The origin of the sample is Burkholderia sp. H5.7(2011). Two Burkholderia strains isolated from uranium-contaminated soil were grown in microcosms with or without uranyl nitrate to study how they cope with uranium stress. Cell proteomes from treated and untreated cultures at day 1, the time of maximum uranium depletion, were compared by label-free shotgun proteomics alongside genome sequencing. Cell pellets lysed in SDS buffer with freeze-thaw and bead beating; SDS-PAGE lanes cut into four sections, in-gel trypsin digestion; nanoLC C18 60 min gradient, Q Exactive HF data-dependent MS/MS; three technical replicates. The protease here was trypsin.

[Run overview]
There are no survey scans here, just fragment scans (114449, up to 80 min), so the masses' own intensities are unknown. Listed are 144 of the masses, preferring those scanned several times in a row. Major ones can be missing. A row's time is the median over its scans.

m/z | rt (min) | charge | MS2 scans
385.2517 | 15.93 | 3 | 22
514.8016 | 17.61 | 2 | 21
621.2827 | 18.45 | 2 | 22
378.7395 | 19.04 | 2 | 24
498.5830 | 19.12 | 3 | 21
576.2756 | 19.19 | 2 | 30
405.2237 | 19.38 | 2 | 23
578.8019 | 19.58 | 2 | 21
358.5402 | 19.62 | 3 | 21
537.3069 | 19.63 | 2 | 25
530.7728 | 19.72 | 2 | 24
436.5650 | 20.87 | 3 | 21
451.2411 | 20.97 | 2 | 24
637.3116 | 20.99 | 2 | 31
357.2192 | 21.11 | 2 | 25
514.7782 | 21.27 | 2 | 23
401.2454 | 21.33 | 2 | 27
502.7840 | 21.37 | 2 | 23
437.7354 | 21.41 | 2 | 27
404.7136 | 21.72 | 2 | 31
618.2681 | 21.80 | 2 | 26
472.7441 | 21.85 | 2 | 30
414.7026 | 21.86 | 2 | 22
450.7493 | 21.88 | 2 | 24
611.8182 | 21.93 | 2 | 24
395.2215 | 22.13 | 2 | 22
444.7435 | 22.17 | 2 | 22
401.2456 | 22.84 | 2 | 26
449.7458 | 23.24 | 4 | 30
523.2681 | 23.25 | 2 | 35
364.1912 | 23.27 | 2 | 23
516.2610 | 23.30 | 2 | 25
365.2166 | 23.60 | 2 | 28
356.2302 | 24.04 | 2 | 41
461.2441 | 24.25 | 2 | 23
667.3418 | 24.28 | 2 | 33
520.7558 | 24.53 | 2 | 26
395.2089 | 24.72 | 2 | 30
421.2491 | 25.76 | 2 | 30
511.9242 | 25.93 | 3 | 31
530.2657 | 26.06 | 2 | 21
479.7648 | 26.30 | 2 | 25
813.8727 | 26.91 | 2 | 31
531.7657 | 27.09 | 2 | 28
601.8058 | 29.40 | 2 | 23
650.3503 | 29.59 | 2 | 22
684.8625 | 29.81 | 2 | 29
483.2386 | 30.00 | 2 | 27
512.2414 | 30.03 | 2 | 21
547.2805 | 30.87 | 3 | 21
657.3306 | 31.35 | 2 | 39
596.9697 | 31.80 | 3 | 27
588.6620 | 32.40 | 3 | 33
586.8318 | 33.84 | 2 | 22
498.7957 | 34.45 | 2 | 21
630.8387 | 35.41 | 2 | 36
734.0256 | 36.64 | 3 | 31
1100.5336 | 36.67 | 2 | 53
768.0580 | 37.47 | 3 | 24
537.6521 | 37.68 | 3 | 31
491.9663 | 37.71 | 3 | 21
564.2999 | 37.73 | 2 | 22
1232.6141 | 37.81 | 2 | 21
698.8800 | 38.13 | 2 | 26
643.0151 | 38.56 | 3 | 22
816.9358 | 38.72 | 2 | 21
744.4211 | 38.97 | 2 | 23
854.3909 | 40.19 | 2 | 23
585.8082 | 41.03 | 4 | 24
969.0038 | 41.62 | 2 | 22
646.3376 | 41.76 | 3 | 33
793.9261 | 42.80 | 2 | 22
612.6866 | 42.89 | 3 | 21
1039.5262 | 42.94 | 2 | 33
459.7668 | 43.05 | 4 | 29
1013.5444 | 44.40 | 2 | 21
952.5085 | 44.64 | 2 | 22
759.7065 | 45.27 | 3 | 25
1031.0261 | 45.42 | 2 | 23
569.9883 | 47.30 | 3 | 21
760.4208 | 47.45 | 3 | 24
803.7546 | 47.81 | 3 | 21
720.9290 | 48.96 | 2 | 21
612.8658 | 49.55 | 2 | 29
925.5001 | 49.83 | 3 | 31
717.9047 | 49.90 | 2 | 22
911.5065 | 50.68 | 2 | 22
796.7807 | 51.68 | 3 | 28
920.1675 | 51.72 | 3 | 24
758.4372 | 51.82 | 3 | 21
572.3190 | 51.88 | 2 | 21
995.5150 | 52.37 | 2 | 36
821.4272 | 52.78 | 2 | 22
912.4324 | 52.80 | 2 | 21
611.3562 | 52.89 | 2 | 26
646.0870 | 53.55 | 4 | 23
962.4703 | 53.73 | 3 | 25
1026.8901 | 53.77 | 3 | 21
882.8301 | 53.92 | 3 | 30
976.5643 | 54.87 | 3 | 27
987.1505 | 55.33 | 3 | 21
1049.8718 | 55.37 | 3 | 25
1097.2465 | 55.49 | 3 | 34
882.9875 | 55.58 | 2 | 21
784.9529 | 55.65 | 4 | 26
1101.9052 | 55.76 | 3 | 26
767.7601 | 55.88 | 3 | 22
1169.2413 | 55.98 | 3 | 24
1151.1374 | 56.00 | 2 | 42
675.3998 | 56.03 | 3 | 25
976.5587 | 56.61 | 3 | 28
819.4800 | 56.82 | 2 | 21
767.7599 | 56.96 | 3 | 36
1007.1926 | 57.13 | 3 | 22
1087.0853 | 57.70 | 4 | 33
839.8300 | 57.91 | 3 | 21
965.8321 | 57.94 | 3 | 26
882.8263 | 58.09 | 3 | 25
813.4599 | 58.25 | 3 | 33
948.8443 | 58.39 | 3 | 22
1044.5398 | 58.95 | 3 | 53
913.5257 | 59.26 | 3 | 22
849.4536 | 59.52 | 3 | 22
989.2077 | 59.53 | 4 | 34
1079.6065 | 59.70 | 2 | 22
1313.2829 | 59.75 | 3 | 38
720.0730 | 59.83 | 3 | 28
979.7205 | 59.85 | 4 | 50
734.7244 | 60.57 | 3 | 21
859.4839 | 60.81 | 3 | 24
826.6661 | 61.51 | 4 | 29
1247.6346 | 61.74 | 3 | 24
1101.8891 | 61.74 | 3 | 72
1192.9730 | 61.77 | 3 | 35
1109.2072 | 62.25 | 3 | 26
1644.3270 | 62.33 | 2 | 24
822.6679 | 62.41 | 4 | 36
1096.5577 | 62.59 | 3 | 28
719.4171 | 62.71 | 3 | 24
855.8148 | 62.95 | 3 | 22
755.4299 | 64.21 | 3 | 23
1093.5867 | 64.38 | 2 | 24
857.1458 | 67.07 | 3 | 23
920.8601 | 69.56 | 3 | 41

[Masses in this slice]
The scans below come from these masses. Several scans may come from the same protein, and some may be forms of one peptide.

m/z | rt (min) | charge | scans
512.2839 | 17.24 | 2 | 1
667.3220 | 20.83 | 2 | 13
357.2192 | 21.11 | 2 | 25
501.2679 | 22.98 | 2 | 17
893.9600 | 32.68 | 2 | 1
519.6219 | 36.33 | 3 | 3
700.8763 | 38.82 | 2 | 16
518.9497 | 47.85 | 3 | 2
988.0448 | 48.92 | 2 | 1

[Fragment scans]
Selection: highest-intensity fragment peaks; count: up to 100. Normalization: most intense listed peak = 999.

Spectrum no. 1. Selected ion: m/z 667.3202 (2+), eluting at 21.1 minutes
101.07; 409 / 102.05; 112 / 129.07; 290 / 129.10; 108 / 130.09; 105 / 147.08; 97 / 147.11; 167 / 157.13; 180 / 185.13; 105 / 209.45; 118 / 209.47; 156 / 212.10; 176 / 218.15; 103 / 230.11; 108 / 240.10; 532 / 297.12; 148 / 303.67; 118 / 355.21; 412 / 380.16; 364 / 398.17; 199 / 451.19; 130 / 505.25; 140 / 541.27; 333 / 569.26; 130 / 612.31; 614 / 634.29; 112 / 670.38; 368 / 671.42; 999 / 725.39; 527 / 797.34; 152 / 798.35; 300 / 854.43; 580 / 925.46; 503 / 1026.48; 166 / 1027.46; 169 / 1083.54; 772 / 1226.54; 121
Top hit: none found

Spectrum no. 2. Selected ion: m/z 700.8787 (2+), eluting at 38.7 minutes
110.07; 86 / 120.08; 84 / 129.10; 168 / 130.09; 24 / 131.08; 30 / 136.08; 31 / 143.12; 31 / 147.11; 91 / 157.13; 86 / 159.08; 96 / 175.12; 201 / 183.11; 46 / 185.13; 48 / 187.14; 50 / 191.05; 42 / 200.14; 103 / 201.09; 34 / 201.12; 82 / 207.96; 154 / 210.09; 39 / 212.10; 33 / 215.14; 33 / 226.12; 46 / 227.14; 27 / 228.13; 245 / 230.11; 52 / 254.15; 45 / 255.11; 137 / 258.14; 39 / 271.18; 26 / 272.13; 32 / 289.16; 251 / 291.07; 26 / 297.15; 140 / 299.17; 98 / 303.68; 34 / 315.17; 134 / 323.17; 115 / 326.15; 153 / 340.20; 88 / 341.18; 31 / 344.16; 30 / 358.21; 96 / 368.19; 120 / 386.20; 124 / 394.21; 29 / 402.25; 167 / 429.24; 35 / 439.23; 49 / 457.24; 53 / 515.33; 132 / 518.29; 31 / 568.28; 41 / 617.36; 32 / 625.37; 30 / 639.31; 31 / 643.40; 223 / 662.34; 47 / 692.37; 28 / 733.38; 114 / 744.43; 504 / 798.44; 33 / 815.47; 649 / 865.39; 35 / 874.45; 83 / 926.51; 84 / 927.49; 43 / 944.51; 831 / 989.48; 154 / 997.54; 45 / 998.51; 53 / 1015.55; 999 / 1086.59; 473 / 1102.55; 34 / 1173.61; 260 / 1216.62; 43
Top hit: GGLSAAEATQLINR 99%
Source protein: Sulfurtransferase (WK67_18705, A0AAU8UGS8, Burkholderia ubonensis)
What each peak is:
y1	175.12
y2	289.16
y3	402.25
y4	515.33
y6	744.43
y7	815.47
y8	944.51
y9	1015.55
y10	1086.59
y11	1173.61
b3	228.13
b4	315.17
b5	386.20
b6	457.24
y7-NH3	798.44
y8-H2O	926.51
y8-NH3	927.49
y9-H2O	997.54
b4-H2O	297.15
b5-H2O	368.19
b6-H2O	439.23
b7-H2O	568.28
b8-H2O	639.31
a3	200.14
a5	358.21
a6	429.24
precursor-NH3²⁺	692.37
internal-SA-CO	131.08
internal-SA	159.08
internal-LS-H2O	183.11
internal-AE	201.09
internal-LS	201.12
internal-TQ-H2O	212.10
internal-TQ	230.11
internal-GLS	258.14
Looks chimeric with: AINIDEQVETLR, 2+, precursor 700.87. Ions: b2 185.13, b3 299.17, y4 518.29, y8 989.48, y10 1216.62

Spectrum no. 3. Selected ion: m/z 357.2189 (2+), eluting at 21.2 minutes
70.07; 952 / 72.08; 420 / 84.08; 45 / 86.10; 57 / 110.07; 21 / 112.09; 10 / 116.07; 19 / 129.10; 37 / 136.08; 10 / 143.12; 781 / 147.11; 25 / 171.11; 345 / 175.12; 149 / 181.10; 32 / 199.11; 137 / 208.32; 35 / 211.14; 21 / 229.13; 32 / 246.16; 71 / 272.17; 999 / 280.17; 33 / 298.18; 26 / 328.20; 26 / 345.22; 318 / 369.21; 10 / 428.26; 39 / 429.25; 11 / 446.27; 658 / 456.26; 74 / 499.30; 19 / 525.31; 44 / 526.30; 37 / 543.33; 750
Top hit: LGPTVAR 90%
Source protein: HNH endonuclease (DF015_12715, A0AB74D8J7, Burkholderia ubonensis)
What each peak is:
y1	175.12
y2	246.16
y3	345.22
y4	446.27
y5	543.33
y5²⁺	272.17
b2	171.11
b4	369.21
y2-NH3	229.13
y3-NH3	328.20
y4-H2O	428.26
y5-H2O	525.31
y5-NH3	526.30
a2	143.12
internal-PT-H2O	181.10
internal-PT	199.11
internal-PTV-H2O	280.17
internal-PTV	298.18
immonium P	70.07
immonium V	72.08
immonium L/I	86.10
immonium R-NH3	112.09

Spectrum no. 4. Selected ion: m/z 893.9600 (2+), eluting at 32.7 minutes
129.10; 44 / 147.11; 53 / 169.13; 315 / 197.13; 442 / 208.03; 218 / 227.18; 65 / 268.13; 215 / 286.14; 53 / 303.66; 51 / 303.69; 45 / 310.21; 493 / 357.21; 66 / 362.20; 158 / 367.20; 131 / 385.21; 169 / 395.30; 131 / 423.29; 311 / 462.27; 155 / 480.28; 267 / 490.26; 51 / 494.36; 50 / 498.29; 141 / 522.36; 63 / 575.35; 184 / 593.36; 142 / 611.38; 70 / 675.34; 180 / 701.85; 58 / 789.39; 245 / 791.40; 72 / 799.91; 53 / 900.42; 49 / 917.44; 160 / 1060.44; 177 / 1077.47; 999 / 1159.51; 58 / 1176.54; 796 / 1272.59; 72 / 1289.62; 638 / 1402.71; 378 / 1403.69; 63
Top hit: STPVLLVC(+57.02)QNGQQSQK 99%
Source protein: Sulfurtransferase (WK67_18705, A0AAU8UGS8, Burkholderia ubonensis)
What each peak is:
y1	147.11
y3	362.20
y4	490.26
y6	675.34
y8	917.44
y9	1077.47
y10	1176.54
y11	1289.62
y12	1402.71
y12²⁺	701.85
y14²⁺	799.91
b3	286.14
b4	385.21
b5	498.29
b6	611.38
y1-H2O	129.10
y8-NH3	900.42
y9-NH3	1060.44
y10-NH3	1159.51
y11-NH3	1272.59
y14-NH3²⁺	791.40
b3-H2O	268.13
b4-H2O	367.20
b5-H2O	480.28
b6-H2O	593.36
a4	357.21
internal-PV-CO	169.13
internal-PV	197.13
internal-LL	227.18
internal-PVL	310.21
internal-PVLL	423.29
internal-PVLLV	522.36

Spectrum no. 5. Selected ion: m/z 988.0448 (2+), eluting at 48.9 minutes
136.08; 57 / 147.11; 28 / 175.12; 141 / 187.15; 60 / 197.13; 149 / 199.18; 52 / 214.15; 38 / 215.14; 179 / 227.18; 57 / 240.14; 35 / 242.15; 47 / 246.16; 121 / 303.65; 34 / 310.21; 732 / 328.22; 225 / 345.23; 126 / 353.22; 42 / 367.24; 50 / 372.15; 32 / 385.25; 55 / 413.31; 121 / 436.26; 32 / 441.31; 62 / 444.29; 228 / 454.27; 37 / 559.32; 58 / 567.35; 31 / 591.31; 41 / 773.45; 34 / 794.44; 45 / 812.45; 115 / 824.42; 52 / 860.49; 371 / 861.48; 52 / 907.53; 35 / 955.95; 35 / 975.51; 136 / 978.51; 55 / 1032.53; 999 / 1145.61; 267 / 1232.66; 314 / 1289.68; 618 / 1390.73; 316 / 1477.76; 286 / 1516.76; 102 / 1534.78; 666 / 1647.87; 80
Top hit: LTLLGSTGSIGDSTLDVVAR 99%
Source protein: 1-deoxy-D-xylulose 5-phosphate reductoisomerase (dxr, A0A103ZNL4, Burkholderia cepacia)
What each peak is:
y1	175.12
y2	246.16
y3	345.23
y4	444.29
y5	559.32
y7	773.45
y8	860.49
y9	975.51
y10	1032.53
y11	1145.61
y12	1232.66
y13	1289.68
y14	1390.73
y15	1477.76
y16	1534.78
y17	1647.87
y17²⁺	824.42
b2	215.14
b3	328.22
b4	441.31
y16-H2O	1516.76
b2-H2O	197.13
b3-H2O	310.21
b6-H2O	567.35
b9-H2O	812.45
a2	187.15
a4	413.31
internal-LL-CO	199.18
internal-LL	227.18
internal-TLLG	385.25

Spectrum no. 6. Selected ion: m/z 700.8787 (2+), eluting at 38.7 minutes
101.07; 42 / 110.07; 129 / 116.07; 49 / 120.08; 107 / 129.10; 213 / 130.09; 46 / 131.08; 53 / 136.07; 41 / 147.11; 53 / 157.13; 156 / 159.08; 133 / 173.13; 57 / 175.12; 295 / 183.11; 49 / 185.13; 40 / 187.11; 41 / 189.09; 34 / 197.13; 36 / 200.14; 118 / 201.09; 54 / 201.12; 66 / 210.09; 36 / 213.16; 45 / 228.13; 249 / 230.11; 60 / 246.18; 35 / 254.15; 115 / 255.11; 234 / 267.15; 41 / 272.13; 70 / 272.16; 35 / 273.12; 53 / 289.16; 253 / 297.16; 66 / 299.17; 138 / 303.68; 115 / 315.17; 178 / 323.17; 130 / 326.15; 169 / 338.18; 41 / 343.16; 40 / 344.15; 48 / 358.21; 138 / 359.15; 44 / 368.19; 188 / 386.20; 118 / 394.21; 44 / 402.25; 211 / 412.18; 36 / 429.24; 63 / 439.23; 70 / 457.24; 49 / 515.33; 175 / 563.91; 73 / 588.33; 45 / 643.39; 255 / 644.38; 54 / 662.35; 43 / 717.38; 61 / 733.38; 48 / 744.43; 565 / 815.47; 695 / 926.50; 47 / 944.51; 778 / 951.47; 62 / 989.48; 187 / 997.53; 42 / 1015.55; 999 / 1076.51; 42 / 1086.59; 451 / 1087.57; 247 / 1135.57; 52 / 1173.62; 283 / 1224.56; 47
The same precursor as scan 2 and at about the same time. The peaks in common include scan 2's y3, y4, y6, y7, y8, y9, y10 and y11.
Top hit: GGLSAAEATQLINR 99%
Source protein: Sulfurtransferase (WK67_18705, A0AAU8UGS8, Burkholderia ubonensis)
What each peak is:
y1	175.12
y2	289.16
y3	402.25
y4	515.33
y5	643.39
y6	744.43
y7	815.47
y8	944.51
y9	1015.55
y10	1086.59
y11	1173.62
b3	228.13
b4	315.17
b5	386.20
b6	457.24
y2-NH3	272.13
y8-H2O	926.50
y9-H2O	997.53
b4-H2O	297.16
b5-H2O	368.19
b6-H2O	439.23
a3	200.14
a5	358.21
a6	429.24
internal-SA-CO	131.08
internal-SA	159.08
internal-LS-CO	173.13
internal-LS-H2O	183.11
internal-AE	201.09
internal-LS	201.12
internal-TQ	230.11
internal-AAEA	343.16
internal-SAAE	359.15
immonium Q	101.07

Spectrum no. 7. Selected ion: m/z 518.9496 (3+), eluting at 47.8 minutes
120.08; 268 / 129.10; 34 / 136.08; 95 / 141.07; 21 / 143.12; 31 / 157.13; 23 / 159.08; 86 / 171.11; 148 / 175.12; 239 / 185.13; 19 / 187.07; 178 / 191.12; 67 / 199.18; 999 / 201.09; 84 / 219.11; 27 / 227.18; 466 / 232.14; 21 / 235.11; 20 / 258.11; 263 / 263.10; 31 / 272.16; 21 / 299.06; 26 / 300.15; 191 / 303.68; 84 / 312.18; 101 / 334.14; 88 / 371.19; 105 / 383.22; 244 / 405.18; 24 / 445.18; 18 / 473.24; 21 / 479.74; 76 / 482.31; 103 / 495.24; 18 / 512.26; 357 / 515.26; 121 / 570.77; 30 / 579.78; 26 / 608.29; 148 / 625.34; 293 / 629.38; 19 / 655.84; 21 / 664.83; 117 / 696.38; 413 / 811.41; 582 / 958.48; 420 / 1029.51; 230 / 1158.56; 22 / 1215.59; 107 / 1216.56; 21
Top hit: LLLGEAFDALEAHR 99%
Source protein: Enoyl-CoA hydratase/isomerase family protein (DM43_5537, A0AA89CFX7, Burkholderia cepacia)
What each peak is:
y1	175.12
y2	312.18
y3	383.22
y4	512.26
y5	625.34
y6	696.38
y7	811.41
y8	958.48
y8²⁺	479.74
y9	1029.51
y9²⁺	515.26
y10	1158.56
y10²⁺	579.78
y11	1215.59
y11²⁺	608.29
y12²⁺	664.83
b2	227.18
y10-H2O²⁺	570.77
a2	199.18
internal-LG-CO	143.12
internal-AL-CO	157.13
internal-GE-CO	159.08
internal-LG	171.11
internal-AL	185.13
internal-GE	187.07
internal-AF-CO	191.12
internal-EA	201.09
internal-AF	219.11
internal-FD-CO	235.11
internal-GEA	258.11
internal-FD	263.10
internal-LGE	300.15
internal-AFD	334.14
internal-LGEA	371.19
internal-GEAF	405.18
immonium F	120.08

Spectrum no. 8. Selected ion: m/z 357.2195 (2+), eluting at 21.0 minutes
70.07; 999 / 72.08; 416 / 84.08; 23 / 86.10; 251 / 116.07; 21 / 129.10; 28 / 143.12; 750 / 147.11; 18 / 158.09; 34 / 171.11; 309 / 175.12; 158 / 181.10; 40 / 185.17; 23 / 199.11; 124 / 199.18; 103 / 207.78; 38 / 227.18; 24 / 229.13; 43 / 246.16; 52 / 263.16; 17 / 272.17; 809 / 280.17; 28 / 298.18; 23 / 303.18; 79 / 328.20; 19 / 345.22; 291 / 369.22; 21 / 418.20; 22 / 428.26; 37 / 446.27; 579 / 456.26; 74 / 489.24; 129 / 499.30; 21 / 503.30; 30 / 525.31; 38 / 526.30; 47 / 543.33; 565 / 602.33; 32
The same precursor as scan 3 and at about the same time. The peaks in common include that scan's b2, b4, y1, y2, y3, y4, y5 and y5²⁺.
Top hit: LGPTVAR 85%
Source protein: HNH endonuclease (DF015_12715, A0AB74D8J7, Burkholderia ubonensis)
What each peak is:
y1	175.12
y2	246.16
y3	345.22
y4	446.27
y5	543.33
y5²⁺	272.17
b2	171.11
b4	369.22
y1-NH3	158.09
y2-NH3	229.13
y3-NH3	328.20
y4-H2O	428.26
y5-H2O	525.31
y5-NH3	526.30
y5-H2O²⁺	263.16
a2	143.12
internal-PT-H2O	181.10
internal-PT	199.11
internal-PTV-H2O	280.17
internal-PTV	298.18
immonium P	70.07
immonium V	72.08
immonium L/I	86.10

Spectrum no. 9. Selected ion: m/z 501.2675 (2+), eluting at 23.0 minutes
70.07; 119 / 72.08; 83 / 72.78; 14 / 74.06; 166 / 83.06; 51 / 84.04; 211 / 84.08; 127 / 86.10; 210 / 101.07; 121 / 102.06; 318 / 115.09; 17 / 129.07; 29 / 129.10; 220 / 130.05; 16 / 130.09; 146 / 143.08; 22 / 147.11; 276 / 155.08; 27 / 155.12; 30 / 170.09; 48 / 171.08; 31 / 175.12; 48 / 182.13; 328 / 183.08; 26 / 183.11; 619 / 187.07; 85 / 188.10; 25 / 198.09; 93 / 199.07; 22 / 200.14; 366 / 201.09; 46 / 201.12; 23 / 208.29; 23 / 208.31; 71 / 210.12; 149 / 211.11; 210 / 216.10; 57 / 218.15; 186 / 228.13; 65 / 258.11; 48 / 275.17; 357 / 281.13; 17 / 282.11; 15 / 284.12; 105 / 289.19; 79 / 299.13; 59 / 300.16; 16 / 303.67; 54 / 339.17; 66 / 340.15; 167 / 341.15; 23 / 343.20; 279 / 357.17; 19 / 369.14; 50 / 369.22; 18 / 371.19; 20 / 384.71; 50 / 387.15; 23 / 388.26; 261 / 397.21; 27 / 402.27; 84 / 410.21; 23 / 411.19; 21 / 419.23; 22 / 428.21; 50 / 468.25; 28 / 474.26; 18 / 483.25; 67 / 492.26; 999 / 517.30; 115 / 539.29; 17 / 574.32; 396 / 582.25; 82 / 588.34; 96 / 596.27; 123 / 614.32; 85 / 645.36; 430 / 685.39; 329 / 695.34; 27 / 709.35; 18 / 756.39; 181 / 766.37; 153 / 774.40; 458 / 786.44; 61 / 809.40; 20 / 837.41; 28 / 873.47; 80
Top hit: QVEAGEIGAK 99%
Source protein: Sulfurtransferase (WK67_18705, A0AAU8UGS8, Burkholderia ubonensis)
What each peak is:
y1	147.11
y2	218.15
y3	275.17
y4	388.26
y5	517.30
y6	574.32
y7	645.36
y8	774.40
y9	873.47
b2	228.13
b3	357.17
b4	428.21
y1-H2O	129.10
y1-NH3	130.09
y2-NH3	201.12
y8-H2O	756.39
b2-H2O	210.12
b2-NH3	211.11
b3-H2O	339.17
b3-NH3	340.15
b4-H2O	410.21
b4-NH3	411.19
b6-H2O	596.27
b7-H2O	709.35
b8-H2O	766.37
b9-H2O	837.41
a1	101.07
a2	200.14
precursor-H2O²⁺	492.26
internal-AG	129.07
internal-EA-H2O	183.08
internal-GE	187.07
internal-EA	201.09
internal-EAG	258.11
internal-VEA	300.16
internal-AGEI	371.19
internal-EAGE	387.15
immonium V	72.08
immonium E-H2O	84.04
immonium K-NH3	84.08
immonium L/I	86.10
immonium E	102.06
Looks chimeric with: QSTPADIAAK, 2+, precursor 501.27. Ions: b2 216.10, y3 289.19, y4 402.27, y6 588.34, y7 685.39, y8 786.44

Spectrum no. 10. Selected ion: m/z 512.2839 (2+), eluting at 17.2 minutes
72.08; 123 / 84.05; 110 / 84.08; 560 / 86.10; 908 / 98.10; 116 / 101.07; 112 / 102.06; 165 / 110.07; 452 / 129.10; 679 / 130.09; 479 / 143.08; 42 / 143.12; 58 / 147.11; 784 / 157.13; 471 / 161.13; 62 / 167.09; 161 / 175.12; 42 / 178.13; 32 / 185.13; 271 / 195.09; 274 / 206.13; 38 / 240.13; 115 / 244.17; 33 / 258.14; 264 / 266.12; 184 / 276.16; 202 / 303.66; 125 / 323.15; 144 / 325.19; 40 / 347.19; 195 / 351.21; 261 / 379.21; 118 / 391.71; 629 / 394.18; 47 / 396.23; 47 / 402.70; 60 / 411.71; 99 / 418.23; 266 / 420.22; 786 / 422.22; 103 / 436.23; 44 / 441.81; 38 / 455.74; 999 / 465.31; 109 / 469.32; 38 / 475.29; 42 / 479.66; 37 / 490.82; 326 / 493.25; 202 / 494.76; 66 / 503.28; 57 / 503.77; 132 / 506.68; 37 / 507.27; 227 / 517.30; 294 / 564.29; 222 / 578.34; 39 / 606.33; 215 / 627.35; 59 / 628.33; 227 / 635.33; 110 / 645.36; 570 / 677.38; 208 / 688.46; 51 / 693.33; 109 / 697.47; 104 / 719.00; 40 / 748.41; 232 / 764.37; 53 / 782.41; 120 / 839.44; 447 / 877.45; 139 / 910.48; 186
Top hit: LAGHQVAAEK 99%
Source protein: Enoyl-CoA hydratase/isomerase family protein (DM43_5537, A0AA89CFX7, Burkholderia cepacia)
What each peak is:
y1	147.11
y2	276.16
y3	347.19
y4	418.23
y5	517.30
y6	645.36
y7	782.41
y7²⁺	391.71
y8	839.44
y8²⁺	420.22
y9	910.48
y9²⁺	455.74
b2	185.13
b4	379.21
b5	507.27
b6	606.33
b7	677.38
b8	748.41
b9	877.45
y1-H2O	129.10
y1-NH3	130.09
y2-H2O	258.14
y6-NH3	628.33
y8-NH3²⁺	411.71
a2	157.13
a4	351.21
a6	578.34
precursor-H2O²⁺	503.28
precursor-NH3²⁺	503.77
internal-AA	143.08
internal-GH-CO	167.09
internal-GH	195.09
internal-HQ	266.12
internal-GHQ	323.15
internal-AGHQ	394.18
internal-GHQV	422.22
internal-HQVA	436.23
immonium V	72.08
immonium E-H2O	84.05
immonium K-NH3	84.08
immonium L/I	86.10
immonium Q	101.07
immonium E	102.06
immonium H	110.07

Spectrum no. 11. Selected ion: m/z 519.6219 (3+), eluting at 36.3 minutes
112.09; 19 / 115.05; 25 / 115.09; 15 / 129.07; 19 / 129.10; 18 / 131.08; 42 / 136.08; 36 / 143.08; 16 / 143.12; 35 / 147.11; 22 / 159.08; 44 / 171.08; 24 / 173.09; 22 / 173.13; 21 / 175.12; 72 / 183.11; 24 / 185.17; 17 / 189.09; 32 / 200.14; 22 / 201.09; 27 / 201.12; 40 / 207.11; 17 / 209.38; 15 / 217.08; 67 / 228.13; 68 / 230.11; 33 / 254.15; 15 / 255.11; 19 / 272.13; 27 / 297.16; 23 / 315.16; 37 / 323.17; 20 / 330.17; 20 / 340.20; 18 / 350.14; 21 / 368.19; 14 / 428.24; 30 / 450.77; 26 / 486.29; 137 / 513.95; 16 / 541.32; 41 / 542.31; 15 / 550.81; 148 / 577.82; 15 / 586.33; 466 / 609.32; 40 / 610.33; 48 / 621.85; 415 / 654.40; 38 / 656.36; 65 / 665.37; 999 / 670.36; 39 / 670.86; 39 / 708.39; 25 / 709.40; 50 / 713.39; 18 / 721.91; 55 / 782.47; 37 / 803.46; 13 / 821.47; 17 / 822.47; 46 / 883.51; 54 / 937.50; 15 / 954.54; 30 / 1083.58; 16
Against scan 2, the neutral mass is about 156.10 Da heavier. Recurring here: that scan's b3, b4 and y1.
Top hit: GGLSAAEATQLINRR 99%
Source protein: Sulfurtransferase (WK67_18705, A0AAU8UGS8, Burkholderia ubonensis)
What each peak is:
y1	175.12
y7²⁺	450.77
y8²⁺	486.29
y9²⁺	550.81
y10²⁺	586.33
y11²⁺	621.85
y12²⁺	665.37
y13²⁺	721.91
b2	115.05
b3	228.13
b4	315.16
y3-NH3	428.24
y4-NH3	541.32
y5-NH3	654.40
y6-NH3	782.47
y7-NH3	883.51
y8-NH3	954.54
y10-NH3²⁺	577.82
y12-H2O²⁺	656.36
y13-NH3²⁺	713.39
b4-H2O	297.16
b5-H2O	368.19
a3	200.14
internal-AA-CO	115.09
internal-SA-CO	131.08
internal-AA	143.08
internal-SA	159.08
internal-AT	173.09
internal-LS-CO	173.13
internal-LS-H2O	183.11
internal-AE	201.09
internal-LS	201.12
internal-TQ	230.11
internal-AAE	272.13
immonium R-NH3	112.09

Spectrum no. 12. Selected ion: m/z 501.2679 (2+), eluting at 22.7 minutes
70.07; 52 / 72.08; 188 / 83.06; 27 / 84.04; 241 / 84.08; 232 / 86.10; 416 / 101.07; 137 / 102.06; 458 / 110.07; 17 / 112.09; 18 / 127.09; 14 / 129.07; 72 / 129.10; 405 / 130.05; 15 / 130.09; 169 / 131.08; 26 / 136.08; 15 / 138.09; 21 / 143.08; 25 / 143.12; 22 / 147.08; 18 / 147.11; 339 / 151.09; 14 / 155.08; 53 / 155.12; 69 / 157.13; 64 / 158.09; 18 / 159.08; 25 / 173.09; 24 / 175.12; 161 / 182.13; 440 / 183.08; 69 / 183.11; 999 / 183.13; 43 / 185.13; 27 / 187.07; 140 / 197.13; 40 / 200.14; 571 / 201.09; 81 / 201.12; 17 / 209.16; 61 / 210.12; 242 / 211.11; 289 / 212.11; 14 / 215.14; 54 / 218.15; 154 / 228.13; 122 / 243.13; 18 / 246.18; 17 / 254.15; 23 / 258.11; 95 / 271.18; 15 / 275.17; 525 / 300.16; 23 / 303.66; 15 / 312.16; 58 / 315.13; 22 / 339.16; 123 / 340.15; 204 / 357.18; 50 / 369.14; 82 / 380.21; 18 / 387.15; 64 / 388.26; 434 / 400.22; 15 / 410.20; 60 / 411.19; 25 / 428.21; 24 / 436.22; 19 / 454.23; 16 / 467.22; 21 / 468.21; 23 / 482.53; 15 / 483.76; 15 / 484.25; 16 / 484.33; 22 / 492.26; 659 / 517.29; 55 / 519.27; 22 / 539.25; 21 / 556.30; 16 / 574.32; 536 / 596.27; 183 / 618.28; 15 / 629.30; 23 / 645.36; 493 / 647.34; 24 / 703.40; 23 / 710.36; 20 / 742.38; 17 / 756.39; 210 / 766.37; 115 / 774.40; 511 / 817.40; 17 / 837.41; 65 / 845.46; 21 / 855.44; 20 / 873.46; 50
The same precursor as scan 9 and at about the same time. The peaks in common include scan 9's y2, y3, y4, y5, y6, y7, y8 and y9.
Top hit: QVEAGEIGAK 99%
Source protein: Sulfurtransferase (WK67_18705, A0AAU8UGS8, Burkholderia ubonensis)
What each peak is:
y1	147.11
y2	218.15
y3	275.17
y4	388.26
y5	517.29
y6	574.32
y7	645.36
y8	774.40
y9	873.46
b2	228.13
b3	357.18
b4	428.21
y1-H2O	129.10
y1-NH3	130.09
y2-NH3	201.12
y8-H2O	756.39
b2-H2O	210.12
b2-NH3	211.11
b3-H2O	339.16
b3-NH3	340.15
b4-H2O	410.20
b4-NH3	411.19
b5-H2O	467.22
b5-NH3	468.21
b6-H2O	596.27
b8-H2O	766.37
b9-H2O	837.41
a1	101.07
a2	200.14
a4	400.22
precursor-H2O²⁺	492.26
internal-AG	129.07
internal-GE-CO	159.08
internal-EA-CO	173.09
internal-EA-H2O	183.08
internal-GE	187.07
internal-EA	201.09
internal-EI-CO	215.14
internal-EI	243.13
internal-EAG	258.11
internal-VEA	300.16
internal-EAGE	387.15
immonium V	72.08
immonium E-H2O	84.04
immonium K-NH3	84.08
immonium L/I	86.10
immonium E	102.06

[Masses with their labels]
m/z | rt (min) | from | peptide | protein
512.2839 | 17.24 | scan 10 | LAGHQVAAEK | Enoyl-CoA hydratase/isomerase family protein (A0AA89CFX7)
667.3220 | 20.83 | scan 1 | unknown | -
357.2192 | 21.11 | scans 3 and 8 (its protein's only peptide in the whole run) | LGPTVAR | HNH endonuclease (A0AB74D8J7) (rests on one peptide)
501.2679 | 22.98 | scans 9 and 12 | QVEAGEIGAK | Sulfurtransferase (A0AAU8UGS8)
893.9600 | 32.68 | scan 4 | STPVLLVC(+57.02)QNGQQSQK | Sulfurtransferase (A0AAU8UGS8)
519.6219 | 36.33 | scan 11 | GGLSAAEATQLINRR | Sulfurtransferase (A0AAU8UGS8)
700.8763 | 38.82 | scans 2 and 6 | GGLSAAEATQLINR | Sulfurtransferase (A0AAU8UGS8)
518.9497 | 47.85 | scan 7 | LLLGEAFDALEAHR | Enoyl-CoA hydratase/isomerase family protein (A0AA89CFX7)
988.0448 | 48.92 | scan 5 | LTLLGSTGSIGDSTLDVVAR | dxr

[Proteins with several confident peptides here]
- Scans 2, 4, 6, 9, 11 and 12: 4 peptides of Sulfurtransferase (WK67_18705, A0AAU8UGS8, Burkholderia ubonensis). These scans cover residues 33-47, 70-79 and 88-103 of its 140 residues.
- Scans 7 and 10: 2 peptides of Enoyl-CoA hydratase/isomerase family protein (DM43_5537, A0AA89CFX7, Burkholderia cepacia). These scans cover residues 146-169 of its 255 residues.